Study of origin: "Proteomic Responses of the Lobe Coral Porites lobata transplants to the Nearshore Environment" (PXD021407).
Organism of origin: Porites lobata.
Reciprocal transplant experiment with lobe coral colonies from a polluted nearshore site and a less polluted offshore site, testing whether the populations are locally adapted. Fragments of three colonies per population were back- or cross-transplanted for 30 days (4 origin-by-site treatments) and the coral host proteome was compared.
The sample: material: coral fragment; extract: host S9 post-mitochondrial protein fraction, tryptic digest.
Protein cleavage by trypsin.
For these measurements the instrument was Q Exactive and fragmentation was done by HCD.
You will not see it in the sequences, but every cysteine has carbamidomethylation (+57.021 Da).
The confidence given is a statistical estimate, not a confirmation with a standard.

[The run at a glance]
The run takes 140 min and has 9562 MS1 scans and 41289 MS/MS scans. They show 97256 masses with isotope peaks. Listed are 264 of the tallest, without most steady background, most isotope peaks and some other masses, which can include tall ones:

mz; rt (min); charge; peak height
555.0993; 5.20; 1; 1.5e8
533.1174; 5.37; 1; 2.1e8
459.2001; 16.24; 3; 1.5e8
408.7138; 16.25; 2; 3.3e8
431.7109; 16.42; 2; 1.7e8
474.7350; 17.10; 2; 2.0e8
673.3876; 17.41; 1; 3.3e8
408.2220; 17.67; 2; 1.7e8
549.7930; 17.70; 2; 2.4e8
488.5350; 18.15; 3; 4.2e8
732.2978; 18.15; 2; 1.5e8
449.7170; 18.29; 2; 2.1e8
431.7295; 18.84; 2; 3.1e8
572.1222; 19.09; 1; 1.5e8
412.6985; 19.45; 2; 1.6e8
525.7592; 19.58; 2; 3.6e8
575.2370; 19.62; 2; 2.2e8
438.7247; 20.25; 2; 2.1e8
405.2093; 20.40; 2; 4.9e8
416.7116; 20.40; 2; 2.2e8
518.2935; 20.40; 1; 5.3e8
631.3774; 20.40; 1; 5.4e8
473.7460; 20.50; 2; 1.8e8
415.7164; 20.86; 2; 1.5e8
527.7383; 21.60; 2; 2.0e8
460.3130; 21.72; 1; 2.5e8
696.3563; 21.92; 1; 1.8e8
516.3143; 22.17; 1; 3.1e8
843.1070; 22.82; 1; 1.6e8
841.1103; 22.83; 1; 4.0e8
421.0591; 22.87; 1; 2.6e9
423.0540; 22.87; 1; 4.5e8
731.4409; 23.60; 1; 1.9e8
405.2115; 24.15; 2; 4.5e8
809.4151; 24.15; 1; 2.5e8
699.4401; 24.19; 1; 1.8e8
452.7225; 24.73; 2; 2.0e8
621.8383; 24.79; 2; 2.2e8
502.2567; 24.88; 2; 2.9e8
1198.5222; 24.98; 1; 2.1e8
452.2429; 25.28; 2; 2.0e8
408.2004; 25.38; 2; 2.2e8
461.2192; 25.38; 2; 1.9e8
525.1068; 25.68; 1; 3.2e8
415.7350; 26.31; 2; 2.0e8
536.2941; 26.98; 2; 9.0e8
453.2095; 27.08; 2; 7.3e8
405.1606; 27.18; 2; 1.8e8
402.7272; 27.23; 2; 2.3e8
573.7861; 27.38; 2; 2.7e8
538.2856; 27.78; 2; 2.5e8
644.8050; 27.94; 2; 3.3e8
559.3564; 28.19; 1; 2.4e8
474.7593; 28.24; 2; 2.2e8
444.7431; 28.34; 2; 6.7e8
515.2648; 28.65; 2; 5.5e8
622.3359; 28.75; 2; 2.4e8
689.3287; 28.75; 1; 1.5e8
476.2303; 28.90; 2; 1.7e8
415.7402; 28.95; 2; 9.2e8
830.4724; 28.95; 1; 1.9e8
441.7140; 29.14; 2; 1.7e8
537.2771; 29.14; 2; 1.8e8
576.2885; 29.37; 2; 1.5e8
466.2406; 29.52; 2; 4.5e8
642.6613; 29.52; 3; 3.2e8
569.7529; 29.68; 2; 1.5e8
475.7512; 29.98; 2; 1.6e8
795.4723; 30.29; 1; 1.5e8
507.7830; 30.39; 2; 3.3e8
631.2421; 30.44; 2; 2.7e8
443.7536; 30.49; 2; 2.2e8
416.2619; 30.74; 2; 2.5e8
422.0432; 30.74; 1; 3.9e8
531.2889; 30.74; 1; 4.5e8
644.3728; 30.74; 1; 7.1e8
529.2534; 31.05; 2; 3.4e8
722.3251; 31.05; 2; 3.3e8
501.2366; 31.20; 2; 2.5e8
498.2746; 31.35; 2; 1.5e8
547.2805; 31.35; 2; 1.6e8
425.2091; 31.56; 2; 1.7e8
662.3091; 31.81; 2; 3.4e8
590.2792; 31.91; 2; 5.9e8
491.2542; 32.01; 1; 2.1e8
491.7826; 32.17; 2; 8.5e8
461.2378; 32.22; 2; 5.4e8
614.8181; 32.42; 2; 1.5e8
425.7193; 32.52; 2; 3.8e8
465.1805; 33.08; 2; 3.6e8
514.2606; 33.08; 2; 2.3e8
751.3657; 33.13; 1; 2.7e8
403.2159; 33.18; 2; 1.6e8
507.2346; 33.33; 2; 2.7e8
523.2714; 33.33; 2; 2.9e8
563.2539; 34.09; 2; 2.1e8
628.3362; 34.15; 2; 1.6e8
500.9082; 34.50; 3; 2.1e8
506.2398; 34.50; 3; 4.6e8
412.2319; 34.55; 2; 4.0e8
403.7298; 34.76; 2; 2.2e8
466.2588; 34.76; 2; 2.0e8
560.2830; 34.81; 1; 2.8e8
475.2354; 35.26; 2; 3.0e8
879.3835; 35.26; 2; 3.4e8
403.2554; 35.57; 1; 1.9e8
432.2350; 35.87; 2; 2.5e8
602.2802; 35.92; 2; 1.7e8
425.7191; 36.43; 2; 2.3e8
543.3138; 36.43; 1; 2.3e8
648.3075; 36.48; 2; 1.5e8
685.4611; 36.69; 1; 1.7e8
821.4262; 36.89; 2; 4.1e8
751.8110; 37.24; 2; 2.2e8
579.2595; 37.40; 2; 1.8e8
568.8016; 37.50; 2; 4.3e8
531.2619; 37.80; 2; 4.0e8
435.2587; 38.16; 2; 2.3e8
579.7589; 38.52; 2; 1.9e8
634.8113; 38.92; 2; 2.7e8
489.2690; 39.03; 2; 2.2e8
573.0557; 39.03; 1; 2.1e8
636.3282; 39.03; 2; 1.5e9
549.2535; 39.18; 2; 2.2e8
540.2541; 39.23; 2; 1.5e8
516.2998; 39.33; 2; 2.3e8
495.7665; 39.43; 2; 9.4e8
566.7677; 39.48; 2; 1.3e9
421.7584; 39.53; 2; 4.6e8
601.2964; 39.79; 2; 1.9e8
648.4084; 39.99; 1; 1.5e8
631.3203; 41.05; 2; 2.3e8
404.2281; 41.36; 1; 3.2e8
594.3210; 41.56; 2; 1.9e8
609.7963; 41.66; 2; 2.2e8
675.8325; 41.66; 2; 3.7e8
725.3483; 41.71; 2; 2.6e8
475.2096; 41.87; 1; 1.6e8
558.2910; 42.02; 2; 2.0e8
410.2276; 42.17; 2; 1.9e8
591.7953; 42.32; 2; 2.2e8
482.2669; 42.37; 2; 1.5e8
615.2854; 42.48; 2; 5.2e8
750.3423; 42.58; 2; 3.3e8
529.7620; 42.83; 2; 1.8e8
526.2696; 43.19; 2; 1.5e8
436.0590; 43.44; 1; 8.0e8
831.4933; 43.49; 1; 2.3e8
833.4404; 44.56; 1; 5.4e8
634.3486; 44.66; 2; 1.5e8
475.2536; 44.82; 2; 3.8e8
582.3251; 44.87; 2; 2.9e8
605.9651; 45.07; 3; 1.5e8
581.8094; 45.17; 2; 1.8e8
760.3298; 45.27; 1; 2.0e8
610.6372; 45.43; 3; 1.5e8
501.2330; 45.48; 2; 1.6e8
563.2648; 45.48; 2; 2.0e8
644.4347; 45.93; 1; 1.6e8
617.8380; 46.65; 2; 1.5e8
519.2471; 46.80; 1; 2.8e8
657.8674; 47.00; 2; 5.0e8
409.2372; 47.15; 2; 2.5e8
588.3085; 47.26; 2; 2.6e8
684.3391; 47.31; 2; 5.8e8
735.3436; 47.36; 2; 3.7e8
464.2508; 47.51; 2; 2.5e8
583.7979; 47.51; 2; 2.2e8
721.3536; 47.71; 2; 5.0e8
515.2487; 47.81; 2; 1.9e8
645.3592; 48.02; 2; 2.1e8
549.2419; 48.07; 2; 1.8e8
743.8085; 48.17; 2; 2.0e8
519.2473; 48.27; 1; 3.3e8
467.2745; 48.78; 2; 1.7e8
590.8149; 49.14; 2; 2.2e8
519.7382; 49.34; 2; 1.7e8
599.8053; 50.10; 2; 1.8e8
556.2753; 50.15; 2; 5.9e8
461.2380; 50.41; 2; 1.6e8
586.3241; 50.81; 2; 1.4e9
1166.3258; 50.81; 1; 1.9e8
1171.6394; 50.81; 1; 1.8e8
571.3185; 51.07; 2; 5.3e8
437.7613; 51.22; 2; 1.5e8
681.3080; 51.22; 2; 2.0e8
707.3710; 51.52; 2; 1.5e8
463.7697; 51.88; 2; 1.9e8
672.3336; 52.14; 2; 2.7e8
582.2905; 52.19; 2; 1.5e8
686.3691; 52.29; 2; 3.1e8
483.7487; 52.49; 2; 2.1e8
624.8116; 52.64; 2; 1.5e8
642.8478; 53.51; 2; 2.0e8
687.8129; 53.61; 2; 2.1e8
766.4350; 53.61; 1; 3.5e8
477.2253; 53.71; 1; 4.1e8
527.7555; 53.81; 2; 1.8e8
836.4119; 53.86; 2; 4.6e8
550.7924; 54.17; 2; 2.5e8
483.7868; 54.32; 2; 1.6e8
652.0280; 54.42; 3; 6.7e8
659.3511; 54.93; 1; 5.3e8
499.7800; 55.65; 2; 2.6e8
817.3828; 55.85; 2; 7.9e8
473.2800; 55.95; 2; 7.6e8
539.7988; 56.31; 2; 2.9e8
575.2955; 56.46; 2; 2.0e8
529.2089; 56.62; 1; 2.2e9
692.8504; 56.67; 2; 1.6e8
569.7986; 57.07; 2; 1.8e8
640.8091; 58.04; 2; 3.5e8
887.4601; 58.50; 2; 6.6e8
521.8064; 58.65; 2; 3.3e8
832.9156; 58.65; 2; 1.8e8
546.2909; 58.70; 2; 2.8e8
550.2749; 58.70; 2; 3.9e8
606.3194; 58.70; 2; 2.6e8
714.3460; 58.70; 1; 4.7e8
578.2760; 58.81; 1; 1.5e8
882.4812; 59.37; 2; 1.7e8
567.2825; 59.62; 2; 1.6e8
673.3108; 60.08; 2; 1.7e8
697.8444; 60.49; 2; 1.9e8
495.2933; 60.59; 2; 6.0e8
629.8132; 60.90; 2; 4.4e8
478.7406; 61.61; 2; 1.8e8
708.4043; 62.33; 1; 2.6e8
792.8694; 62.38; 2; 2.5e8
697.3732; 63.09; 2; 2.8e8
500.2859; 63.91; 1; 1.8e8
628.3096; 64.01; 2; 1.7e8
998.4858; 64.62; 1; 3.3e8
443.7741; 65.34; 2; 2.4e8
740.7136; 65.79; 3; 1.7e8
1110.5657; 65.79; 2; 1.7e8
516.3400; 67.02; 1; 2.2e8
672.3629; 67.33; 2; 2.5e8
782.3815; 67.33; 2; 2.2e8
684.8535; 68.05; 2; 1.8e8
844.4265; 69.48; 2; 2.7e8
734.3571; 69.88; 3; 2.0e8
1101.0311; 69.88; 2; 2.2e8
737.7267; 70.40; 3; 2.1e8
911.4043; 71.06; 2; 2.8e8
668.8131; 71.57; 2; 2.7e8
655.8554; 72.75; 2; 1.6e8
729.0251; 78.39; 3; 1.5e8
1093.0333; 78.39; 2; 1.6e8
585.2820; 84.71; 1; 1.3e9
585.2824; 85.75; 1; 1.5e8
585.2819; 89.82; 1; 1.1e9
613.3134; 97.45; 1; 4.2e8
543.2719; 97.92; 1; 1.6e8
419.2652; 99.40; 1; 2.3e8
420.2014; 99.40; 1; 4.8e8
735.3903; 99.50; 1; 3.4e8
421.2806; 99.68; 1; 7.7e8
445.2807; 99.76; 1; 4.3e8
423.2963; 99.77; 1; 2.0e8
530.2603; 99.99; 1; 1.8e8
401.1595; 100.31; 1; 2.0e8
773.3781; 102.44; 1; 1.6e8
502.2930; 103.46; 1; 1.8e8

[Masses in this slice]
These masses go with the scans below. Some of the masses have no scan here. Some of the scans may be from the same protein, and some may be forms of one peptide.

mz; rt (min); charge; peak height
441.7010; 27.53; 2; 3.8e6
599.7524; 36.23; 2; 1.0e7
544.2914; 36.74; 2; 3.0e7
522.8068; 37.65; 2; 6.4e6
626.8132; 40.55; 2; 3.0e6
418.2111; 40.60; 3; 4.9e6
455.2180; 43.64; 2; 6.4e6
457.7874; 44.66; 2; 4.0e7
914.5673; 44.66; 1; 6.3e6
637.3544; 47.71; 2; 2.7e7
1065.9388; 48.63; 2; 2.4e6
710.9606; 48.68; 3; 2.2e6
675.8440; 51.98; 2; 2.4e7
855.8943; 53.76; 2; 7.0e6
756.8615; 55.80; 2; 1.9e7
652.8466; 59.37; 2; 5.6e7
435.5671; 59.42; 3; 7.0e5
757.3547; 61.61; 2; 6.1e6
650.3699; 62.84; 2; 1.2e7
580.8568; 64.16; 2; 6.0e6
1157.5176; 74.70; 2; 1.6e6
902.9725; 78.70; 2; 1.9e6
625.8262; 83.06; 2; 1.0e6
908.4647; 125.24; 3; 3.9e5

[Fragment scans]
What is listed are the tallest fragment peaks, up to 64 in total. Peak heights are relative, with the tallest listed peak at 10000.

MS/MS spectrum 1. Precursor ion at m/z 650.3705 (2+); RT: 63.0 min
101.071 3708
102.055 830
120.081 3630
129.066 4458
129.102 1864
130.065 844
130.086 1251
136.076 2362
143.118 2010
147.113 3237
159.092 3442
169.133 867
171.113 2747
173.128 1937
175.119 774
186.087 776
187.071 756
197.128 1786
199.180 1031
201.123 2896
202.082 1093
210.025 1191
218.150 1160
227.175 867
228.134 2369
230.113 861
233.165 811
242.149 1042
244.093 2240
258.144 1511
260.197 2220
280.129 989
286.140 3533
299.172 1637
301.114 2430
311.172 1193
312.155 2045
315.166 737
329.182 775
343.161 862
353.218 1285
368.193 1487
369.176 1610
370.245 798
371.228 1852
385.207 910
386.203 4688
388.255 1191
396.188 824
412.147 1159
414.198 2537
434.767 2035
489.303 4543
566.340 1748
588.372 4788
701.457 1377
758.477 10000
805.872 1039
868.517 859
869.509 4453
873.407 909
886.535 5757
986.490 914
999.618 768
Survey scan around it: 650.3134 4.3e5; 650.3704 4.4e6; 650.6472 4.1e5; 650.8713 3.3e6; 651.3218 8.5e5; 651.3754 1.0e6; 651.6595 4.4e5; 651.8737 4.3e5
Interpreted peaks: [(147.11, "y1+ +K"), (260.20, "y2+ +L"), (388.26, "y3+ +Q"), (489.30, "y4+ +T"), (588.37, "y5+ +V"), (701.46, "y6+ +I"), (758.48, "y7+ +G"), (886.54, "y8+ +Q"), (999.62, "y9+ +L"), (129.07, "b2+ +GA"), (244.09, "b3+ +D"), (301.11, "b4+ +G"), (414.20, "b5+ +L"), (129.10, "y1-H2O+"), (130.09, "y1-NH3+"), (370.25, "y3-H2O+"), (371.23, "y3-NH3+"), (868.52, "y8-H2O+"), (869.51, "y8-NH3+"), (434.77, "y8-H2O++"), (396.19, "b5-H2O+"), (101.07, "a2+"), (386.20, "a5+"), (143.12, "internal-GL-CO"), (171.11, "internal-GL"), (173.13, "internal-VT-CO"), (186.09, "internal-QG"), (187.07, "internal-AD"), (201.12, "internal-VT"), (230.11, "internal-TQ"), (242.15, "internal-LQ"), (286.14, "internal-DGL"), (299.17, "internal-GLQ"), (311.17, "internal-VTQ-H2O"), (329.18, "internal-VTQ")]
Candidate: GADGLQGIVTQLK 99%
From: ADF-H domain-containing protein (PLOB_00047818, A0ABN8N7E3)

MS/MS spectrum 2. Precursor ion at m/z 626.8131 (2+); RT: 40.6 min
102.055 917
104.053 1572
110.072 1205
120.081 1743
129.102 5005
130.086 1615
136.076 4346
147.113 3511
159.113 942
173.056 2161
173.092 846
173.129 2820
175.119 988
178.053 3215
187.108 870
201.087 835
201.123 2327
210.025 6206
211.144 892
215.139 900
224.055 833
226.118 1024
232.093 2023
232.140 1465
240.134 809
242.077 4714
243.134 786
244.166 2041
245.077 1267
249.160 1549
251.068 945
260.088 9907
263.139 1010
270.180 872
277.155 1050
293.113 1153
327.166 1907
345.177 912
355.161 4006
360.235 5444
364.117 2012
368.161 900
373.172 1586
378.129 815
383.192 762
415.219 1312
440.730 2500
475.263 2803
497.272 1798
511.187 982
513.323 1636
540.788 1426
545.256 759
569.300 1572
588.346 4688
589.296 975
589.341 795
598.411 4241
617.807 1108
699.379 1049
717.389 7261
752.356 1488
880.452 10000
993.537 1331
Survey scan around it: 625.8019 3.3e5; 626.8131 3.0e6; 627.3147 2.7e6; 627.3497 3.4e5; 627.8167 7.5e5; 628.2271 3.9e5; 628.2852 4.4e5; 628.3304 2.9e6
Interpreted peaks: [(147.11, "y1+ +K"), (360.24, "y3+ +GR"), (475.26, "y4+ +D"), (588.35, "y5+ +L"), (717.39, "y6+ +E"), (880.45, "y7+ +Y"), (440.73, "y7++"), (993.54, "y8+ +L"), (497.27, "y8++"), (540.79, "y9++ +S"), (569.30, "y10++ +G"), (173.06, "b2+ +DG"), (260.09, "b3+ +S"), (373.17, "b4+ +L"), (129.10, "y1-H2O+"), (130.09, "y1-NH3+"), (699.38, "y6-H2O+"), (242.08, "b3-H2O+"), (355.16, "b4-H2O+"), (232.09, "a3+"), (345.18, "a4+"), (617.81, "precursor-H2O++"), (173.13, "internal-SL-CO"), (201.12, "internal-SL"), (215.14, "internal-EL-CO"), (243.13, "internal-EL"), (249.16, "internal-LY-CO"), (277.16, "internal-LY"), (293.11, "internal-YE"), (102.06, "imm. E"), (136.08, "imm. Y")]
Candidate: DGSLYELDGRK 99%
From: Ubiquitin carboxyl-terminal hydrolase (PLOB_00033233, A0ABN8NZA1)

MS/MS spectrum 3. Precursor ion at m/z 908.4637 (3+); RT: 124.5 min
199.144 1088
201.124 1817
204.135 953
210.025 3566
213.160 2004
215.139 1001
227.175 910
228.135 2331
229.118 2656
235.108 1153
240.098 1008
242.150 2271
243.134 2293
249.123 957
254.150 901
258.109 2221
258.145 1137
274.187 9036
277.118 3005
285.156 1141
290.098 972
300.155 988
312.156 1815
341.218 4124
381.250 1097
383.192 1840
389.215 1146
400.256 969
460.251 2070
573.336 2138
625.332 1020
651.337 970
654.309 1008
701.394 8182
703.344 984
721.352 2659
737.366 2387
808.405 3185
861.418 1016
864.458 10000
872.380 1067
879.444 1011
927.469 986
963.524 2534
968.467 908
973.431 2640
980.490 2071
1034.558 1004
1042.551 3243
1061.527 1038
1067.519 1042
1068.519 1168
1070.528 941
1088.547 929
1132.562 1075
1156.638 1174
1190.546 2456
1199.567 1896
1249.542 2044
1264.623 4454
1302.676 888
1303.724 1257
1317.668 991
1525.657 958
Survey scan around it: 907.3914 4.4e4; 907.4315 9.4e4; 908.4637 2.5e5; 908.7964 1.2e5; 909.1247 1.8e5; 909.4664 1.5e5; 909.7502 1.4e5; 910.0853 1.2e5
Interpreted peaks: [(274.19, "y2+ +VR"), (389.22, "y3+ +D"), (460.25, "y4+ +A"), (573.34, "y5+ +I"), (701.39, "y7+ +GA"), (864.46, "y8+ +Y"), (963.52, "y9+ +V"), (1034.56, "y10+ +A"), (1264.62, "y12+ +DD"), (258.15, "b3+ +AVS"), (721.35, "b7+"), (1061.53, "b11+"), (1132.56, "b12+ +A"), (737.37, "y14-H2O++"), (1317.67, "y26-NH3++"), (703.34, "b7-H2O+"), (242.15, "internal-GAI"), (285.16, "internal-AVN"), (300.16, "internal-IAD")]
Candidate: AVSSFQTPGSVAVNIDDAVYGAIADVR as its M+1 isotope 98%
From: ADF-H domain-containing protein (PLOB_00047818, A0ABN8N7E3)

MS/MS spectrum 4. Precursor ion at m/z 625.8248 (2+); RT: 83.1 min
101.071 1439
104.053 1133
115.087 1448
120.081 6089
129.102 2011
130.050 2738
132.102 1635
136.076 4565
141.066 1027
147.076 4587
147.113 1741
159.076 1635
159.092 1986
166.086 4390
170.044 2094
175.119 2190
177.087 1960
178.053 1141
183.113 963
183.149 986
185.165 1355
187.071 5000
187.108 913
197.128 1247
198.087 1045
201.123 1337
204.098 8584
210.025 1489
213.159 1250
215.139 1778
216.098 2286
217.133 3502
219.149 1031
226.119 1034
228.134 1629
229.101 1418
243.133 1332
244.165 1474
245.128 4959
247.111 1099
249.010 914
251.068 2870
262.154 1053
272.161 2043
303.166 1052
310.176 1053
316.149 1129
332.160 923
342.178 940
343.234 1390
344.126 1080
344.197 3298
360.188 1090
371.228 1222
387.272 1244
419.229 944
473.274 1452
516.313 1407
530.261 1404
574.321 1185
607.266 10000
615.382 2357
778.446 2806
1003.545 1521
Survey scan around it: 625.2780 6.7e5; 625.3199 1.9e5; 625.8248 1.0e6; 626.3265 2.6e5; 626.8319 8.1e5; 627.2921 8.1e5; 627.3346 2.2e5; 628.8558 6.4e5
Interpreted peaks: [(147.08, "y1+ +Q"), (204.10, "y2+ +G"), (303.17, "y3+ +V"), (360.19, "y4+ +G"), (473.27, "y5+ +L"), (574.32, "y6+ +T"), (187.07, "b2+ +GE"), (530.26, "b5+ +PFV"), (130.05, "y1-NH3+"), (342.18, "y4-H2O+"), (159.08, "a2+"), (272.16, "internal-TLG"), (344.20, "internal-PFV"), (371.23, "internal-TLGV"), (419.23, "internal-FTLG"), (101.07, "imm. Q"), (120.08, "imm. F")]
Candidate: GEPFVFTLGVGQ 99%
From: peptidylprolyl isomerase (PLOB_00020486, A0ABN8NNU9)

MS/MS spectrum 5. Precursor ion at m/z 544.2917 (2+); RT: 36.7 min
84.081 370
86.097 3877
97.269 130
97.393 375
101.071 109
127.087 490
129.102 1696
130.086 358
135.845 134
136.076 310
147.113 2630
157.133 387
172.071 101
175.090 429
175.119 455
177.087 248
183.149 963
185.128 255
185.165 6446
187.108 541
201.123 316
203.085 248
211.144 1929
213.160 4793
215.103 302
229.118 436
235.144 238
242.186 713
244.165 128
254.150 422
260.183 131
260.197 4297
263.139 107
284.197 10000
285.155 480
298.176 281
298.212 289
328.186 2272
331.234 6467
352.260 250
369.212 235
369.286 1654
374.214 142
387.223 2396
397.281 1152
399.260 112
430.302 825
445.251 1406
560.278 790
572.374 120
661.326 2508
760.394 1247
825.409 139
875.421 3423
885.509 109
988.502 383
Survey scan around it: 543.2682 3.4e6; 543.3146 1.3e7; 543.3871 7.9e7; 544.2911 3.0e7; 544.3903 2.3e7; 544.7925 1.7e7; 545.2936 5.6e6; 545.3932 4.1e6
Interpreted peaks: [(175.12, "y1+ +R"), (374.21, "y3+ +AQ"), (445.25, "y4+ +A"), (560.28, "y5+ +D"), (661.33, "y6+ +T"), (760.39, "y7+ +V"), (875.42, "y8+ +D"), (988.50, "y9+ +L"), (213.16, "b2+ +VL"), (328.19, "b3+ +D"), (185.17, "a2+"), (86.10, "imm. L/I"), (101.07, "imm. Q")]
Candidate: VLDVTDAAQR 99%
From: ADF-H domain-containing protein (PLOB_00047818, A0ABN8N7E3)

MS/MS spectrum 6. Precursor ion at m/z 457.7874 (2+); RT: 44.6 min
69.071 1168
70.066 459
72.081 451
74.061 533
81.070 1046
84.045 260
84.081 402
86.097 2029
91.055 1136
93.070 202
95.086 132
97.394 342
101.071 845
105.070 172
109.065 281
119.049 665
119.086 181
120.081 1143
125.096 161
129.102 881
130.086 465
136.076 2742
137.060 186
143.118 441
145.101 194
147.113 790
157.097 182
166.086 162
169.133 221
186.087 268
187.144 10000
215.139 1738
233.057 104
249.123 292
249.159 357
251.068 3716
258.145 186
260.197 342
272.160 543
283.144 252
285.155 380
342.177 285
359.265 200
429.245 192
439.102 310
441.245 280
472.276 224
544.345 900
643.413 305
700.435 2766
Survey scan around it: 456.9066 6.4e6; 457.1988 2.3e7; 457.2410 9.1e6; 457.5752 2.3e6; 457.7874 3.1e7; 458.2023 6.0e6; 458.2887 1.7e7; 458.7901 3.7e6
Interpreted peaks: [(147.11, "y1+ +K"), (260.20, "y2+ +I"), (359.27, "y3+ +V"), (544.35, "y5+ +GQ"), (643.41, "y6+ +V"), (700.44, "y7+ +G"), (215.14, "b2+ +TL"), (272.16, "b3+ +G"), (129.10, "y1-H2O+"), (130.09, "y1-NH3+"), (74.06, "a1+"), (187.14, "a2+"), (157.10, "internal-GV"), (186.09, "internal-GQ"), (285.16, "internal-VGQ"), (342.18, "internal-GVGQ"), (72.08, "imm. V"), (84.05, "imm. Q-NH3"), (84.08, "imm. K-NH3"), (86.10, "imm. L/I"), (101.07, "imm. Q")]
Candidate: TLGVGQVIK 99%
From: peptidylprolyl isomerase (PLOB_00020486, A0ABN8NNU9)

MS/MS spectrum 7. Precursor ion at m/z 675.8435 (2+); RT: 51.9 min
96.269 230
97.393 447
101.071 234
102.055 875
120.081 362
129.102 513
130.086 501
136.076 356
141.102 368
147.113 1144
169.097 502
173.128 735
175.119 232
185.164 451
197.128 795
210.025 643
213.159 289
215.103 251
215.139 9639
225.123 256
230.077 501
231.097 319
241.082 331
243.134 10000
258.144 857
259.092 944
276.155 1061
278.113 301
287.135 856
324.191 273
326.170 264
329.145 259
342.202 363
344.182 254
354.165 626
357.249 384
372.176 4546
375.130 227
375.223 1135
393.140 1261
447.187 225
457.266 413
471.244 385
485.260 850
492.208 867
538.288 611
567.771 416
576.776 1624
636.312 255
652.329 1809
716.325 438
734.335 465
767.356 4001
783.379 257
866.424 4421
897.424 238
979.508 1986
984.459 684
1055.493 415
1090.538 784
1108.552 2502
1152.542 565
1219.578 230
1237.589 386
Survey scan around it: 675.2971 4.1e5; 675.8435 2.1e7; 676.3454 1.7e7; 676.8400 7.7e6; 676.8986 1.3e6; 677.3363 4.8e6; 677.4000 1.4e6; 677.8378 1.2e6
Interpreted peaks: [(147.11, "y1+ +K"), (276.16, "y2+ +E"), (375.22, "y3+ +V"), (538.29, "y4+ +Y"), (652.33, "y5+ +N"), (767.36, "y6+ +D"), (866.42, "y7+ +V"), (979.51, "y8+ +L"), (1108.55, "y9+ +E"), (1237.59, "y10+ +E"), (243.13, "b2+ +LE"), (372.18, "b3+ +E"), (485.26, "b4+ +L"), (129.10, "y1-H2O+"), (130.09, "y1-NH3+"), (258.14, "y2-H2O+"), (1090.54, "y9-H2O+"), (1219.58, "y10-H2O+"), (225.12, "b2-H2O+"), (354.17, "b3-H2O+"), (215.14, "a2+"), (344.18, "a3+"), (457.27, "a4+"), (185.16, "internal-LV-CO"), (213.16, "internal-LV"), (215.10, "internal-VD"), (230.08, "internal-DN"), (231.10, "internal-EE-CO"), (241.08, "internal-EE-H2O"), (259.09, "internal-EE"), (278.11, "internal-NY"), (324.19, "internal-ELV-H2O"), (329.15, "internal-VDN"), (342.20, "internal-ELV"), (393.14, "internal-DNY"), (471.24, "internal-EELV"), (492.21, "internal-VDNY"), (102.06, "imm. E"), (136.08, "imm. Y")]
Candidate: LEELVDNYVEK 99%
From: ADF-H domain-containing protein (PLOB_00047818, A0ABN8N7E3)

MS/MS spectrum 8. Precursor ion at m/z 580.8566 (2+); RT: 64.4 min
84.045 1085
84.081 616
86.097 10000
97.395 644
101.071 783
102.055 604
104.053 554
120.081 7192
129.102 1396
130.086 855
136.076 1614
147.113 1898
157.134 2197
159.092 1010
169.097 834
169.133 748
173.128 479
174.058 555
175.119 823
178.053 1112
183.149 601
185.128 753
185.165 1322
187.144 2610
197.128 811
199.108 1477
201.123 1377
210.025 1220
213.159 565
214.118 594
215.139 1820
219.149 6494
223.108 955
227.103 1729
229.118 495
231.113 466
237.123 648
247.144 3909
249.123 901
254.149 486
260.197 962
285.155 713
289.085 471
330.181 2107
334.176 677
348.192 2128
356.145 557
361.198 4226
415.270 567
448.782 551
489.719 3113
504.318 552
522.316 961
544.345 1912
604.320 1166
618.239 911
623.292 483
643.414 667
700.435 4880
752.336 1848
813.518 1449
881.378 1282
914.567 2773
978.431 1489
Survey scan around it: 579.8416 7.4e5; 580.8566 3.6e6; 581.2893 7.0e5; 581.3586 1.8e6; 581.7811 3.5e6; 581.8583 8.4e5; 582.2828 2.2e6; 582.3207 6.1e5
Relative to scan 6, the neutral mass is about 246.14 Da heavier. Recurring here: scan 6's y1+, y2+, y5+, y6+ and y7+.
Interpreted peaks: [(147.11, "y1+ +K"), (260.20, "y2+ +I"), (544.35, "y5+ +GQV"), (643.41, "y6+ +V"), (700.44, "y7+ +G"), (813.52, "y8+ +L"), (914.57, "y9+ +T"), (247.14, "b2+ +VF"), (348.19, "b3+ +T"), (129.10, "y1-H2O+"), (130.09, "y1-NH3+"), (448.78, "y9-H2O++"), (522.32, "y10-H2O++"), (330.18, "b3-H2O+"), (219.15, "a2+"), (185.17, "internal-VI-CO"), (187.14, "internal-TL-CO"), (197.13, "internal-TL-H2O"), (213.16, "internal-VI"), (214.12, "internal-GVG"), (215.14, "internal-TL"), (231.11, "internal-FT-H2O"), (249.12, "internal-FT"), (285.16, "internal-VGQ"), (84.05, "imm. Q-NH3"), (84.08, "imm. K-NH3"), (86.10, "imm. L/I"), (101.07, "imm. Q"), (120.08, "imm. F")]
Candidate: VFTLGVGQVIK 99%
From: peptidylprolyl isomerase (PLOB_00020486, A0ABN8NNU9)

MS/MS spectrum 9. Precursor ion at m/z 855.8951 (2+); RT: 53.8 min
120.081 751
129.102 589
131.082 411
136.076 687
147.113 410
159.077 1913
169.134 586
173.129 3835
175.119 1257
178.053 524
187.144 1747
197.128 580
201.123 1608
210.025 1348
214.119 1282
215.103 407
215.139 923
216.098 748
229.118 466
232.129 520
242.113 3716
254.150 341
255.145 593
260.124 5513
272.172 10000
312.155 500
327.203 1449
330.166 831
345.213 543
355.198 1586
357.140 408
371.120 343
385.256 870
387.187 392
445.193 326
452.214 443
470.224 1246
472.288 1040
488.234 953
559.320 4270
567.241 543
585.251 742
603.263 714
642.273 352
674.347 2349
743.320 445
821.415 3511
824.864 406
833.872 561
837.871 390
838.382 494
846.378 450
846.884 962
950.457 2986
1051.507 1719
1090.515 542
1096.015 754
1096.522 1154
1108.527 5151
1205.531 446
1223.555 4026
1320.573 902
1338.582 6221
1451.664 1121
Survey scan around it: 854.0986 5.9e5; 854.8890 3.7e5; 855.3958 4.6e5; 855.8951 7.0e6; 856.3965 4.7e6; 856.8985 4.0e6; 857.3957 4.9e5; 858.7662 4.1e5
Interpreted peaks: [(175.12, "y1+ +R"), (272.17, "y2+ +P"), (385.26, "y3+ +I"), (472.29, "y4+ +S"), (559.32, "y5+ +S"), (674.35, "y6+ +D"), (821.42, "y7+ +F"), (950.46, "y8+ +E"), (1051.51, "y9+ +T"), (1108.53, "y10+ +G"), (1223.56, "y11+ +D"), (1338.58, "y12+ +D"), (1451.66, "y13+ +L"), (159.08, "b2+ +TG"), (260.12, "b3+ +T"), (488.23, "b5+ +LD"), (603.26, "b6+ +D"), (255.15, "y2-NH3+"), (1090.52, "y10-H2O+"), (1320.57, "y12-H2O+"), (242.11, "b3-H2O+"), (355.20, "b4-H2O+"), (470.22, "b5-H2O+"), (585.25, "b6-H2O+"), (642.27, "b7-H2O+"), (743.32, "b8-H2O+"), (131.08, "a2+"), (232.13, "a3+"), (846.88, "precursor-H2O++"), (173.13, "internal-SI-CO"), (187.14, "internal-TL-CO"), (197.13, "internal-TL-H2O"), (201.12, "internal-SI"), (215.14, "internal-TL"), (229.12, "internal-LD"), (312.16, "internal-TLD-H2O"), (330.17, "internal-TLD"), (387.19, "internal-GTLD"), (445.19, "internal-TLDD"), (120.08, "imm. F")]
Candidate: TGTLDDGTEFDSSIPR 99%
From: peptidylprolyl isomerase (PLOB_00020486, A0ABN8NNU9)

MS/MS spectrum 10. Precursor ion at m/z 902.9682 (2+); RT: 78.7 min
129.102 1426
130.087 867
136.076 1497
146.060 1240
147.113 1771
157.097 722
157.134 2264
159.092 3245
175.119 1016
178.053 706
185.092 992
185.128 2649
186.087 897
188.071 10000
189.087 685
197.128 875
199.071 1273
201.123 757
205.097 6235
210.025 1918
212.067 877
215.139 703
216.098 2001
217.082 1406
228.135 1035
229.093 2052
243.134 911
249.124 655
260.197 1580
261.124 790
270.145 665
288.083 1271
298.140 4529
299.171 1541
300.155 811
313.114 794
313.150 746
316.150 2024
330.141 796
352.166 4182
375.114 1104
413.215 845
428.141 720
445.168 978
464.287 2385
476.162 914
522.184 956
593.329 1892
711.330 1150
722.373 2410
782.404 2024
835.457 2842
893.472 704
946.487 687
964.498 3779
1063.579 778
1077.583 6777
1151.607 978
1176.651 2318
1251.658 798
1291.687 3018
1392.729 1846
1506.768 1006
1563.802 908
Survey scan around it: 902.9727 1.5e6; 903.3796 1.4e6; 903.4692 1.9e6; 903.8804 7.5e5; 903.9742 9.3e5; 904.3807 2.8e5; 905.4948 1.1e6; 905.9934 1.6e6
Interpreted peaks: [(147.11, "y1+ +K"), (260.20, "y2+ +L"), (464.29, "y4+ +GF"), (593.33, "y5+ +E"), (722.37, "y6+ +E"), (835.46, "y7+ +L"), (964.50, "y8+ +E"), (1077.58, "y9+ +L"), (1176.65, "y10+ +V"), (1291.69, "y11+ +D"), (1392.73, "y12+ +T"), (1506.77, "y13+ +N"), (185.13, "b2+ +IA"), (299.17, "b3+ +N"), (413.22, "b4+ +N"), (129.10, "y1-H2O+"), (130.09, "y1-NH3+"), (946.49, "y8-H2O+"), (711.33, "b7-NH3+"), (157.13, "a2+"), (298.14, "internal-TDV-H2O"), (316.15, "internal-TDV"), (330.14, "internal-NNT"), (445.17, "internal-NNTD")]
Candidate: IANNTDVLELEEGFLK 99%
From: Ubiquitin carboxyl-terminal hydrolase (PLOB_00033233, A0ABN8NZA1)

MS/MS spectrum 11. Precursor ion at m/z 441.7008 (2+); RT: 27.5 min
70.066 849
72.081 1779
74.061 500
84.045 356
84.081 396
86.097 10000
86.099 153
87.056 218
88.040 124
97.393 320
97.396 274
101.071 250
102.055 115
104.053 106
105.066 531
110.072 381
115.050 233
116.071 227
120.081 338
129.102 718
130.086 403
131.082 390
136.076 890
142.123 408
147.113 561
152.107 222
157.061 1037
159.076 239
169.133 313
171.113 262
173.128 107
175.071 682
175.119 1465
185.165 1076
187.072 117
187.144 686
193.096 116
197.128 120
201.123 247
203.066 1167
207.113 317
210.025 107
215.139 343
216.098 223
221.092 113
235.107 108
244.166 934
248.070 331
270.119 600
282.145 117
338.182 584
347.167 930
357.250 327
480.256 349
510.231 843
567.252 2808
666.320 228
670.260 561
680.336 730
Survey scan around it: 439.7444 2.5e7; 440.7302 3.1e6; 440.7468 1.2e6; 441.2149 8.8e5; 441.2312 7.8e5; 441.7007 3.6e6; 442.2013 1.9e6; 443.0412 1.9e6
Interpreted peaks: [(175.12, "y1+ +R"), (347.17, "y3+ +GD"), (510.23, "y4+ +Y"), (567.25, "y5+ +G"), (680.34, "y6+ +L"), (203.07, "b2+ +SD"), (175.07, "a2+"), (171.11, "internal-LG"), (193.10, "internal-GY-CO"), (221.09, "internal-GY"), (86.10, "imm. L/I"), (88.04, "imm. D"), (136.08, "imm. Y")]
Candidate: SDLGYGDR 99%
From: peptidylprolyl isomerase (PLOB_00020486, A0ABN8NNU9)

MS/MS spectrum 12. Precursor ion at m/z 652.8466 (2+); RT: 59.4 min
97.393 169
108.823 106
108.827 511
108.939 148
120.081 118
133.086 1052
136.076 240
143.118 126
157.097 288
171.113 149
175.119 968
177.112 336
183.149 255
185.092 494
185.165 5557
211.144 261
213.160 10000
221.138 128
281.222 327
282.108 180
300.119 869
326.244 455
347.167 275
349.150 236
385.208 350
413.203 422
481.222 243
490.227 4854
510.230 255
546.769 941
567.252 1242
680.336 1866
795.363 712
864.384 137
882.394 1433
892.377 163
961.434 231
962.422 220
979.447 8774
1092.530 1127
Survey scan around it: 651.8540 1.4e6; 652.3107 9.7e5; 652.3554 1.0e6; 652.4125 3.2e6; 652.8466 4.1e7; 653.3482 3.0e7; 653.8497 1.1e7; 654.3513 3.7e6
Compared with scan 11, this peptide measures about 422.29 Da heavier. The peaks in common include scan 11's y1+, y3+, y4+, y5+ and y6+.
Interpreted peaks: [(175.12, "y1+ +R"), (347.17, "y3+ +GD"), (510.23, "y4+ +Y"), (567.25, "y5+ +G"), (680.34, "y6+ +L"), (795.36, "y7+ +D"), (882.39, "y8+ +S"), (979.45, "y9+ +P"), (490.23, "y9++"), (1092.53, "y10+ +I"), (546.77, "y10++"), (213.16, "b2+ +LV"), (326.24, "b3+ +I"), (864.38, "y8-H2O+"), (961.43, "y9-H2O+"), (962.42, "y9-NH3+"), (481.22, "y9-H2O++"), (185.17, "a2+"), (143.12, "internal-LG-CO"), (157.10, "internal-PS-CO"), (171.11, "internal-LG"), (183.15, "internal-IP-CO"), (185.09, "internal-PS"), (211.14, "internal-IP"), (282.11, "internal-PSD-H2O"), (300.12, "internal-PSD"), (413.20, "internal-IPSD"), (136.08, "imm. Y")]
Candidate: LVIPSDLGYGDR 99%
From: peptidylprolyl isomerase (PLOB_00020486, A0ABN8NNU9)

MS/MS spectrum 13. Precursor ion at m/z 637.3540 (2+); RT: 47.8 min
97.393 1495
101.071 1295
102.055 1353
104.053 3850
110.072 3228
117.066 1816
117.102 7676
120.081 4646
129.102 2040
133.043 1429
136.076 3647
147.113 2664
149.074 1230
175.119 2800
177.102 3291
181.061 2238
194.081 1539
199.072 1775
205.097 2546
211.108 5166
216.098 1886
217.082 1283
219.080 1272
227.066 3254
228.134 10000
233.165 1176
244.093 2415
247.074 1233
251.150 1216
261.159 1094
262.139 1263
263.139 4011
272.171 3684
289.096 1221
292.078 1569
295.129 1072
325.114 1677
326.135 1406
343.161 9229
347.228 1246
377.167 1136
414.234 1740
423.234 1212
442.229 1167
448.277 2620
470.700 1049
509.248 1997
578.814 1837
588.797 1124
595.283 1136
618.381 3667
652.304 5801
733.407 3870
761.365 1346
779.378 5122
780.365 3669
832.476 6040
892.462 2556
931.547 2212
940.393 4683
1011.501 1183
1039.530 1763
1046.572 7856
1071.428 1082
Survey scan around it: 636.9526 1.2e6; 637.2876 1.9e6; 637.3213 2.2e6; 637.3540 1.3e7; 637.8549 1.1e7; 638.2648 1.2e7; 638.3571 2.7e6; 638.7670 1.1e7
Interpreted peaks: [(147.11, "y1+ +K"), (347.23, "y3+ +TV"), (448.28, "y4+ +T"), (618.38, "y6+ +GI"), (733.41, "y7+ +D"), (832.48, "y8+ +V"), (931.55, "y9+ +V"), (1046.57, "y10+ +D"), (228.13, "b2+ +VQ"), (343.16, "b3+ +D"), (442.23, "b4+ +V"), (129.10, "y1-H2O+"), (578.81, "y11-H2O++"), (211.11, "b2-NH3+"), (326.14, "b3-NH3+"), (1011.50, "b10-NH3+"), (414.23, "a4+"), (101.07, "imm. Q")]
Candidate: VQDVVDGITTVK 99%
From: ADF-H domain-containing protein (PLOB_00047818, A0ABN8N7E3)
Likely interfering peptide: EDGSGSAEHFIGNVNYGR (3+, m/z 636.96): y1+ 175.12, y4+ 509.25, y7+ 779.38, y8+ 892.46, y9+ 1039.53

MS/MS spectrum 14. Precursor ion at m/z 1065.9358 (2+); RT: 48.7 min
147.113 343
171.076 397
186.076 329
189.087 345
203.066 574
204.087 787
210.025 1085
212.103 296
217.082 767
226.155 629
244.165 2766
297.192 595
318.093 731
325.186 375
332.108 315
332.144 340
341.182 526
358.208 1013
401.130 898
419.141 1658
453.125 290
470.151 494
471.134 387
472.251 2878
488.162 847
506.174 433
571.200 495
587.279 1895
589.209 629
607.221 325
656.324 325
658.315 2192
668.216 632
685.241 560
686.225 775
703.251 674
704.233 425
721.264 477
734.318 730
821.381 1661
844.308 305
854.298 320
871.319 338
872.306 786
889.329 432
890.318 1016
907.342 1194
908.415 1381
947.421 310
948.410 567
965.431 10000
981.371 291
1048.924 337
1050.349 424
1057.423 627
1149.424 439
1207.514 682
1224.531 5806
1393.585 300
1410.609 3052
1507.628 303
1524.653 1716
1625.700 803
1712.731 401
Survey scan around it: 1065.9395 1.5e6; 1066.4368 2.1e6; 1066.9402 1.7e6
Interpreted peaks: [(147.11, "y1+ +K"), (244.17, "y2+ +P"), (358.21, "y3+ +N"), (472.25, "y4+ +N"), (587.28, "y5+ +D"), (658.32, "y6+ +A"), (821.38, "y7+ +Y"), (908.42, "y8+ +S"), (965.43, "y9+ +G"), (1224.53, "y11+ +CV"), (1410.61, "y12+ +W"), (1524.65, "y13+ +N"), (1625.70, "y14+ +T"), (1712.73, "y15+ +S"), (203.07, "b2+ +SD"), (318.09, "b3+ +D"), (419.14, "b4+ +T"), (506.17, "b5+ +S"), (607.22, "b6+ +T"), (721.26, "b7+ +N"), (907.34, "b8+ +W"), (226.16, "y2-H2O+"), (341.18, "y3-NH3+"), (947.42, "y9-H2O+"), (948.41, "y9-NH3+"), (1207.51, "y11-NH3+"), (1393.59, "y12-NH3+"), (1507.63, "y13-NH3+"), (401.13, "b4-H2O+"), (488.16, "b5-H2O+"), (589.21, "b6-H2O+"), (703.25, "b7-H2O+"), (704.23, "b7-NH3+"), (889.33, "b8-H2O+"), (890.32, "b8-NH3+"), (1050.35, "b9-NH3+"), (1149.42, "b10-NH3+"), (1057.42, "precursor-NH3++"), (171.08, "internal-TS-H2O"), (189.09, "internal-TS"), (212.10, "internal-NP"), (217.08, "internal-DT"), (332.11, "internal-DDT")]
Candidate: SDDTSTNWCVGSYADNNPK 99%
From: ADF-H domain-containing protein (PLOB_00047818, A0ABN8N7E3)

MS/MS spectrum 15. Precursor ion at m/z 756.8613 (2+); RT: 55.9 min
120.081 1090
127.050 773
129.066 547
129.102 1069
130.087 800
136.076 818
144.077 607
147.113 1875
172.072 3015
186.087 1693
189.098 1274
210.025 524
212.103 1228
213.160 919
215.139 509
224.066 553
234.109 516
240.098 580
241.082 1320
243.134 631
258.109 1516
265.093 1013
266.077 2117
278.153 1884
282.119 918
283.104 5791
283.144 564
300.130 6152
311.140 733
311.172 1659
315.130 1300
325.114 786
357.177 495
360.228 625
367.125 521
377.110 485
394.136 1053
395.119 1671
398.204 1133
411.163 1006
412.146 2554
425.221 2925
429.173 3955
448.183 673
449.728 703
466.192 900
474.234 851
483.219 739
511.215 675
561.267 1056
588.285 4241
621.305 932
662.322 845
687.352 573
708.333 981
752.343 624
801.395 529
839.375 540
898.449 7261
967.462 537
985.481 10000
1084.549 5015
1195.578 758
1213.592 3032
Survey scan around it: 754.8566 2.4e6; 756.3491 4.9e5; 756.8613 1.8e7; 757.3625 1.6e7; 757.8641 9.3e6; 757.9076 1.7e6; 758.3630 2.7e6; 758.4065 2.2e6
Interpreted peaks: [(147.11, "y1+ +K"), (278.15, "y2+ +M"), (425.22, "y3+ +F"), (588.29, "y4+ +Y"), (687.35, "y5+ +V"), (801.40, "y6+ +N"), (898.45, "y7+ +P"), (449.73, "y7++"), (985.48, "y8+ +S"), (1084.55, "y9+ +V"), (1213.59, "y10+ +E"), (172.07, "b2+ +NG"), (300.13, "b3+ +Q"), (429.17, "b4+ +E"), (129.10, "y1-H2O+"), (130.09, "y1-NH3+"), (967.46, "y8-H2O+"), (1195.58, "y10-H2O+"), (662.32, "y11-H2O++"), (282.12, "b3-H2O+"), (283.10, "b3-NH3+"), (411.16, "b4-H2O+"), (412.15, "b4-NH3+"), (511.22, "b5-NH3+"), (144.08, "a2+"), (186.09, "internal-GQ"), (212.10, "internal-PN"), (240.10, "internal-QE-H2O"), (258.11, "internal-QE"), (283.14, "internal-YF-CO"), (311.14, "internal-YF"), (311.17, "internal-PNV"), (315.13, "internal-GQE"), (357.18, "internal-QEV"), (398.20, "internal-VSPN"), (474.23, "internal-PNVY"), (621.31, "internal-PNVYF"), (752.34, "internal-PNVYFM"), (120.08, "imm. F"), (136.08, "imm. Y")]
Candidate: NGQEVSPNVYFMK 99%
From: Ubiquitin carboxyl-terminal hydrolase (PLOB_00033233, A0ABN8NZA1)

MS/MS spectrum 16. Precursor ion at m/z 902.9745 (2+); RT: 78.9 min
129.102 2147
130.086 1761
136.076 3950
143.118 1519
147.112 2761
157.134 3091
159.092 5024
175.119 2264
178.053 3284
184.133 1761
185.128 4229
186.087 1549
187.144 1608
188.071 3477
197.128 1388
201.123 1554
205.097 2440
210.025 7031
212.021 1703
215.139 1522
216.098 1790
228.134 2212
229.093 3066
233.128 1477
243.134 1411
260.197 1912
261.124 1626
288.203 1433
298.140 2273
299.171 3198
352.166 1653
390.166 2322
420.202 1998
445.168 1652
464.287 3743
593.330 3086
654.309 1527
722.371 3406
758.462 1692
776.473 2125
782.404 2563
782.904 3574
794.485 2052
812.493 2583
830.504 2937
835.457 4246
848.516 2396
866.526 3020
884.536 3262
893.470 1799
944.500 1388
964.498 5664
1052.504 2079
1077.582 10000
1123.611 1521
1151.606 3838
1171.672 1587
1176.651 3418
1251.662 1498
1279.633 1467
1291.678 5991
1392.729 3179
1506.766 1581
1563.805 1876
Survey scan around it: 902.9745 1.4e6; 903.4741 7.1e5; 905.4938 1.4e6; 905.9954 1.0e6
Same precursor as scan 10 and at about the same time. Recurring here: that scan's y6+, y7+, y8+, y9+, y10+, y11+, y12+ and y13+.
Interpreted peaks: [(147.11, "y1+ +K"), (260.20, "y2+ +L"), (464.29, "y4+ +GF"), (593.33, "y5+ +E"), (722.37, "y6+ +E"), (835.46, "y7+ +L"), (964.50, "y8+ +E"), (1077.58, "y9+ +L"), (1176.65, "y10+ +V"), (1291.68, "y11+ +D"), (1392.73, "y12+ +T"), (1506.77, "y13+ +N"), (185.13, "b2+ +IA"), (299.17, "b3+ +N"), (129.10, "y1-H2O+"), (130.09, "y1-NH3+"), (157.13, "a2+"), (445.17, "internal-NNTD")]
Candidate: IANNTDVLELEEGFLK 99%
From: Ubiquitin carboxyl-terminal hydrolase (PLOB_00033233, A0ABN8NZA1)

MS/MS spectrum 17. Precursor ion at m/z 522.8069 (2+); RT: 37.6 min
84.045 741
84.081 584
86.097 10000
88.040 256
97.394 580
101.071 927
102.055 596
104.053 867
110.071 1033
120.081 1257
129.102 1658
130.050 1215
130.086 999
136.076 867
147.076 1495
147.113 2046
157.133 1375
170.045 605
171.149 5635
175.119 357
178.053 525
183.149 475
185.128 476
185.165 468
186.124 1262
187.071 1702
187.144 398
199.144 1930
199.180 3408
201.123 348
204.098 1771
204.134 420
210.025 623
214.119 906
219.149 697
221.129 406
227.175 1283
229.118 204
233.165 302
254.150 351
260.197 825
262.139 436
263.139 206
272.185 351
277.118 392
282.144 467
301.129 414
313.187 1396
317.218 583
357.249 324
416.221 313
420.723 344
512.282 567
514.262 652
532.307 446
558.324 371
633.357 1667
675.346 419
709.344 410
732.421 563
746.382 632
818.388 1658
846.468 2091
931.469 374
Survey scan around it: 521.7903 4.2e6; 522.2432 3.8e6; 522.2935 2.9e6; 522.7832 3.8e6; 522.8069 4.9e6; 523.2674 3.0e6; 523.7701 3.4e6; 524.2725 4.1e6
Interpreted peaks: [(147.11, "y1+ +K"), (204.13, "y2+ +G"), (317.22, "y3+ +L"), (532.31, "y5+ +SQ"), (633.36, "y6+ +T"), (732.42, "y7+ +V"), (846.47, "y8+ +N"), (199.14, "b2+ +VV"), (313.19, "b3+ +N"), (129.10, "y1-H2O+"), (130.09, "y1-NH3+"), (186.12, "y2-H2O+"), (171.15, "a2+"), (201.12, "internal-VT"), (214.12, "internal-VN"), (84.05, "imm. Q-NH3"), (84.08, "imm. K-NH3"), (86.10, "imm. L/I"), (101.07, "imm. Q")]
Candidate: VVNVTSQLGK 99%
From: Uncharacterized protein (PLOB_00010149, A0ABN8QRS4)

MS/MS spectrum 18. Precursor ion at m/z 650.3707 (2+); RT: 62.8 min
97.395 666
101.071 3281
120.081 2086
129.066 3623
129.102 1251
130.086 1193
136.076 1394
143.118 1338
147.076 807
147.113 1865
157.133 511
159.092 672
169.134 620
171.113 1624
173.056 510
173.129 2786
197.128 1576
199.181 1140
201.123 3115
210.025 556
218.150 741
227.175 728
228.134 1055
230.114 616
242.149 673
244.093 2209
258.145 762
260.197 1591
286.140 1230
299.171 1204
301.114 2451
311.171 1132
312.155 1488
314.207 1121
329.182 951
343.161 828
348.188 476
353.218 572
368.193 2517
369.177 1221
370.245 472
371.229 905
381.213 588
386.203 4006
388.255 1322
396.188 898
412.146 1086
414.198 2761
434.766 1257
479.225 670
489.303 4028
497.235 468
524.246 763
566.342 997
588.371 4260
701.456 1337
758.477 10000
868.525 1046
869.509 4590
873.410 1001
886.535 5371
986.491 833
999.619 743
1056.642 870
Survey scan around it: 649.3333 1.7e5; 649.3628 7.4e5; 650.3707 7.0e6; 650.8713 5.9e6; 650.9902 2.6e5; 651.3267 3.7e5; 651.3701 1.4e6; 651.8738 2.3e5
The same precursor as scan 1 and at about the same time. Shared peaks include scan 1's y2+, y3+, y4+, y5+, y6+, y7+, y8+ and y9+.
Interpreted peaks: [(147.11, "y1+ +K"), (260.20, "y2+ +L"), (388.26, "y3+ +Q"), (489.30, "y4+ +T"), (588.37, "y5+ +V"), (701.46, "y6+ +I"), (758.48, "y7+ +G"), (886.54, "y8+ +Q"), (999.62, "y9+ +L"), (1056.64, "y10+ +G"), (129.07, "b2+ +GA"), (244.09, "b3+ +D"), (301.11, "b4+ +G"), (414.20, "b5+ +L"), (129.10, "y1-H2O+"), (130.09, "y1-NH3+"), (370.25, "y3-H2O+"), (371.23, "y3-NH3+"), (868.53, "y8-H2O+"), (869.51, "y8-NH3+"), (434.77, "y8-H2O++"), (396.19, "b5-H2O+"), (524.25, "b6-H2O+"), (101.07, "a2+"), (386.20, "a5+"), (143.12, "internal-GL-CO"), (171.11, "internal-GL"), (173.06, "internal-DG"), (173.13, "internal-VT-CO"), (201.12, "internal-VT"), (230.11, "internal-TQ"), (242.15, "internal-LQ"), (286.14, "internal-DGL"), (299.17, "internal-GLQ"), (311.17, "internal-VTQ-H2O"), (314.21, "internal-IVT"), (329.18, "internal-VTQ")]
Candidate: GADGLQGIVTQLK 99%
From: ADF-H domain-containing protein (PLOB_00047818, A0ABN8N7E3)

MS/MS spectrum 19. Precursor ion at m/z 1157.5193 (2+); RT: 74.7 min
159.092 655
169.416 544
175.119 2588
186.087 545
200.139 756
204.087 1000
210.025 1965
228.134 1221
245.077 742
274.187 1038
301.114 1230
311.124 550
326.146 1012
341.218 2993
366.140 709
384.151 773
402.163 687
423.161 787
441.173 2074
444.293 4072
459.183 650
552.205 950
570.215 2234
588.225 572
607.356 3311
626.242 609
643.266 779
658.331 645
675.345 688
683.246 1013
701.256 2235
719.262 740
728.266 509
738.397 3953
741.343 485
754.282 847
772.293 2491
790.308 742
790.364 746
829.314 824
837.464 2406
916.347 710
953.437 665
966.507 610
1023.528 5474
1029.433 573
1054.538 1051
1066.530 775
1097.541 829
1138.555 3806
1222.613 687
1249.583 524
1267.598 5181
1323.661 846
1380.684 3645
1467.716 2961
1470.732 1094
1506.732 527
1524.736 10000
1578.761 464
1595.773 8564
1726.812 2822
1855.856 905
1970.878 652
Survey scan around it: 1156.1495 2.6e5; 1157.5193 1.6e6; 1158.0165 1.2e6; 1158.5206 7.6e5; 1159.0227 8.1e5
Interpreted peaks: [(175.12, "y1+ +R"), (274.19, "y2+ +V"), (444.29, "y4+ +GL"), (607.36, "y5+ +Y"), (738.40, "y6+ +M"), (837.46, "y7+ +V"), (966.51, "y8+ +E"), (1023.53, "y9+ +G"), (1138.56, "y10+ +D"), (1267.60, "y11+ +E"), (1380.68, "y12+ +L"), (1467.72, "y13+ +S"), (1524.74, "y14+ +G"), (1595.77, "y15+ +A"), (1726.81, "y16+ +M"), (1855.86, "y17+ +E"), (1970.88, "y18+ +D"), (459.18, "b6+"), (588.23, "b7+ +E"), (719.26, "b8+ +M"), (790.31, "b9+ +A"), (1249.58, "y11-H2O+"), (1506.73, "y14-H2O+"), (326.15, "b5-H2O+"), (441.17, "b6-H2O+"), (570.22, "b7-H2O+"), (701.26, "b8-H2O+"), (772.29, "b9-H2O+"), (829.31, "b10-H2O+"), (916.35, "b11-H2O+"), (1029.43, "b12-H2O+"), (186.09, "internal-GGA"), (245.08, "internal-DE"), (301.11, "internal-GGAD")]
Candidate: GTGGADEMAGSLEDGEVMYGLVR 99%
From: ADF-H domain-containing protein (PLOB_00047818, A0ABN8N7E3)

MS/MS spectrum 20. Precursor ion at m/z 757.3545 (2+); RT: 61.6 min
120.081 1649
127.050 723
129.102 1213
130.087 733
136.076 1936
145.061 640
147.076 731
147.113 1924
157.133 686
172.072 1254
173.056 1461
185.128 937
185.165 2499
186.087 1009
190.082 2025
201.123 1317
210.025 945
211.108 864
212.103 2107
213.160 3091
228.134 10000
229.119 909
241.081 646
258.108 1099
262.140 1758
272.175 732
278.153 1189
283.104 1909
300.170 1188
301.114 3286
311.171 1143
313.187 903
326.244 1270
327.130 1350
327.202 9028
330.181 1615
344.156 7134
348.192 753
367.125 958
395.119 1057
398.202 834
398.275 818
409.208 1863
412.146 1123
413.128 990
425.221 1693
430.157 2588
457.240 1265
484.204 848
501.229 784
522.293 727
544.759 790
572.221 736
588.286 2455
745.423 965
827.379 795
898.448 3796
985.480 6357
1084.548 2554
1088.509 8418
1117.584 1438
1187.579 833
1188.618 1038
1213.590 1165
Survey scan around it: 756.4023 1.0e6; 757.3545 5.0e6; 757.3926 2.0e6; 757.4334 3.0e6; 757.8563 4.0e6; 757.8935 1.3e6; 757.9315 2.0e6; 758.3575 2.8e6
Relative to scan 15, the neutral mass is about 0.99 Da heavier. Recurring here: that scan's y1+, y2+, y3+, y4+, y7+, y8+, y9+ and y10+. Shifted by that mass: scan 15's b2+ to 173.06, b3+ to 301.11, b4+ to 430.16.
Interpreted peaks: [(147.11, "y1+ +K"), (278.15, "y2+ +M"), (425.22, "y3+ +F"), (588.29, "y4+ +Y"), (898.45, "y7+ +PNV"), (985.48, "y8+ +S"), (1084.55, "y9+ +V"), (1213.59, "y10+ +E"), (173.06, "b2+ +N[Deamidated]G"), (301.11, "b3+ +Q"), (430.16, "b4+ +E"), (129.10, "y1-H2O+"), (130.09, "y1-NH3+"), (283.10, "b3-H2O+"), (412.15, "b4-H2O+"), (413.13, "b4-NH3+"), (145.06, "a2+"), (311.17, "internal-PNV"), (398.20, "internal-VSPN"), (120.08, "imm. F"), (136.08, "imm. Y")]
Candidate: N[Deamidated]GQEVSPNVYFMK 90%; NGQ[Deamidated]EVSPNVYFMK 5%
Positional isomers that this scan does not fully resolve.
From: Ubiquitin carboxyl-terminal hydrolase (PLOB_00033233, A0ABN8NZA1)

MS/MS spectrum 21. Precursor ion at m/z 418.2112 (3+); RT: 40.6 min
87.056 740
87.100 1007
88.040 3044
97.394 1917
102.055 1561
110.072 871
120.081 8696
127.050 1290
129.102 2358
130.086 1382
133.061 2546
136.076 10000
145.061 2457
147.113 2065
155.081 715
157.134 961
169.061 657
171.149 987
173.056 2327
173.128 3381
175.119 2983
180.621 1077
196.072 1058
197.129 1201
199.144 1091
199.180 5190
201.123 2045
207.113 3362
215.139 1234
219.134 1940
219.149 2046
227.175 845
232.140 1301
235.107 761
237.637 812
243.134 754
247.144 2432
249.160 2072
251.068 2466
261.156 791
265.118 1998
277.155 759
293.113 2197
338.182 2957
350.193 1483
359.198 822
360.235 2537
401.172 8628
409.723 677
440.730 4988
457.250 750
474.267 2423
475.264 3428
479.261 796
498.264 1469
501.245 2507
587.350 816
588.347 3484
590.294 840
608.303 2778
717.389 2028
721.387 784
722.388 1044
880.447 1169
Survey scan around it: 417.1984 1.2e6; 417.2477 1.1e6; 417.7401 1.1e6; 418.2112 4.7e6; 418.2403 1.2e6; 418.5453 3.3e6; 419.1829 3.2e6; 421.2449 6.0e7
Same neutral mass as scan 2, in a different charge state and at about the same time. The peaks in common include that scan's b2+, y1+, y3+, y4+, y5+, y6+, y7+ and y7++.
Interpreted peaks: [(147.11, "y1+ +K"), (360.24, "y3+ +GR"), (180.62, "y3++"), (475.26, "y4+ +D"), (588.35, "y5+ +L"), (717.39, "y6+ +E"), (359.20, "y6++"), (880.45, "y7+ +Y"), (440.73, "y7++"), (173.06, "b2+ +DG"), (129.10, "y1-H2O+"), (130.09, "y1-NH3+"), (457.25, "y4-H2O+"), (350.19, "y6-H2O++"), (88.04, "a1+"), (145.06, "a2+"), (102.06, "imm. E"), (136.08, "imm. Y")]
Candidate: DGSLYELDGRK 99%
From: Ubiquitin carboxyl-terminal hydrolase (PLOB_00033233, A0ABN8NZA1)

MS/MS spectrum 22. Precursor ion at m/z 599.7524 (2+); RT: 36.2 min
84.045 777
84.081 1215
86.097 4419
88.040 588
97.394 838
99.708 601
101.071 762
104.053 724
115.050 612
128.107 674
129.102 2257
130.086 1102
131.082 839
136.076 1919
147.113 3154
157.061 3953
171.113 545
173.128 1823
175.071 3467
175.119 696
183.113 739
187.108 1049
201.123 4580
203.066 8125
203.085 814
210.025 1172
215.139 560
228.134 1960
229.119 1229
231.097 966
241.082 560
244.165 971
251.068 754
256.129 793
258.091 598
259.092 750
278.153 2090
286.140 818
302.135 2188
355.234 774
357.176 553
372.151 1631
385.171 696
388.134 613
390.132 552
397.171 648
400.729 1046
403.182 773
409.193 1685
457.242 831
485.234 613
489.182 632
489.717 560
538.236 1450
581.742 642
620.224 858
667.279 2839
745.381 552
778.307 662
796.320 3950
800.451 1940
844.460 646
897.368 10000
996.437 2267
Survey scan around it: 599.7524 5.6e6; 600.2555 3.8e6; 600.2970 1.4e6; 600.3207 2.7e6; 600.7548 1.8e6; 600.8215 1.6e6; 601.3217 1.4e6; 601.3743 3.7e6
Interpreted peaks: [(147.11, "y1+ +K"), (278.15, "y2+ +M"), (409.19, "y3+ +M"), (538.24, "y4+ +E"), (667.28, "y5+ +E"), (796.32, "y6+ +E"), (897.37, "y7+ +T"), (996.44, "y8+ +V"), (203.07, "b2+ +SD"), (302.14, "b3+ +V"), (403.18, "b4+ +T"), (129.10, "y1-H2O+"), (130.09, "y1-NH3+"), (778.31, "y6-H2O+"), (489.72, "y8-H2O++"), (385.17, "b4-H2O+"), (175.07, "a2+"), (173.13, "internal-VT-CO"), (183.11, "internal-VT-H2O"), (201.12, "internal-VT"), (231.10, "internal-TE"), (241.08, "internal-EE-H2O"), (259.09, "internal-EE"), (388.13, "internal-EEE"), (390.13, "internal-EEM"), (489.18, "internal-TEEE"), (84.05, "imm. E-H2O"), (84.08, "imm. K-NH3"), (88.04, "imm. D"), (104.05, "imm. M")]
Candidate: SDVTEEEMMK 99%
From: ADF-H domain-containing protein (PLOB_00047818, A0ABN8N7E3)

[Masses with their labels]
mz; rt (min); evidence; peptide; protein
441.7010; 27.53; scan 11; SDLGYGDR; peptidylprolyl isomerase (A0ABN8NNU9)
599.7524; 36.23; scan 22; SDVTEEEMMK; ADF-H domain-containing protein (A0ABN8N7E3)
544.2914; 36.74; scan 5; VLDVTDAAQR; ADF-H domain-containing protein (A0ABN8N7E3)
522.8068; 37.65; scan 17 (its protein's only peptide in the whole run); VVNVTSQLGK; Uncharacterized protein (A0ABN8QRS4) (rests on one peptide)
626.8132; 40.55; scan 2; DGSLYELDGRK; Ubiquitin carboxyl-terminal hydrolase (A0ABN8NZA1)
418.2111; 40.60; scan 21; DGSLYELDGRK; Ubiquitin carboxyl-terminal hydrolase (A0ABN8NZA1)
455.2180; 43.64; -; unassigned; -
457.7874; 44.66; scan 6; TLGVGQVIK; peptidylprolyl isomerase (A0ABN8NNU9)
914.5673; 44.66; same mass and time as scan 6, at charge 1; TLGVGQVIK; peptidylprolyl isomerase (A0ABN8NNU9)
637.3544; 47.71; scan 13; VQDVVDGITTVK; ADF-H domain-containing protein (A0ABN8N7E3)
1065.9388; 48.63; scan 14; SDDTSTNWCVGSYADNNPK; ADF-H domain-containing protein (A0ABN8N7E3)
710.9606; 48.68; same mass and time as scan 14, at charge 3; SDDTSTNWCVGSYADNNPK; ADF-H domain-containing protein (A0ABN8N7E3)
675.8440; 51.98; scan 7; LEELVDNYVEK; ADF-H domain-containing protein (A0ABN8N7E3)
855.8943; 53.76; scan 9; TGTLDDGTEFDSSIPR; peptidylprolyl isomerase (A0ABN8NNU9)
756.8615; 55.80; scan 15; NGQEVSPNVYFMK; Ubiquitin carboxyl-terminal hydrolase (A0ABN8NZA1)
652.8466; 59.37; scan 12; LVIPSDLGYGDR; peptidylprolyl isomerase (A0ABN8NNU9)
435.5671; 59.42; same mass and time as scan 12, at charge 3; LVIPSDLGYGDR; peptidylprolyl isomerase (A0ABN8NNU9)
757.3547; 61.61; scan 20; N[Deamidated]GQEVSPNVYFMK (site uncertain); Ubiquitin carboxyl-terminal hydrolase (A0ABN8NZA1)
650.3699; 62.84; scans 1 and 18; GADGLQGIVTQLK; ADF-H domain-containing protein (A0ABN8N7E3)
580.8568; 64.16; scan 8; VFTLGVGQVIK; peptidylprolyl isomerase (A0ABN8NNU9)
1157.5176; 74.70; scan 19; GTGGADEMAGSLEDGEVMYGLVR; ADF-H domain-containing protein (A0ABN8N7E3)
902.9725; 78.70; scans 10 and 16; IANNTDVLELEEGFLK; Ubiquitin carboxyl-terminal hydrolase (A0ABN8NZA1)
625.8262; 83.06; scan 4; GEPFVFTLGVGQ; peptidylprolyl isomerase (A0ABN8NNU9)
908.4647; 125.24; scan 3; AVSSFQTPGSVAVNIDDAVYGAIADVR as its M+1 isotope; ADF-H domain-containing protein (A0ABN8N7E3)

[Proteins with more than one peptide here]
- Scans 1, 3, 5, 7, 13, 14, 18, 19 and 22: 8 peptides of ADF-H domain-containing protein (PLOB_00047818, A0ABN8N7E3). These scans cover residues 48-81, 127-136, 148-157, 174-219, 228-240 and 251-262 of its 458 residues.
- Scans 2, 10, 15, 16, 20 and 21: 3 peptides of Ubiquitin carboxyl-terminal hydrolase (PLOB_00033233, A0ABN8NZA1). These scans cover residues 75-87, 103-118 and 175-185 of its 239 residues.
- Scans 4, 6, 8, 9, 11 and 12: 6 peptides of peptidylprolyl isomerase (PLOB_00020486, A0ABN8NNU9). These scans cover residues 57-87 and 104-115 of its 142 residues.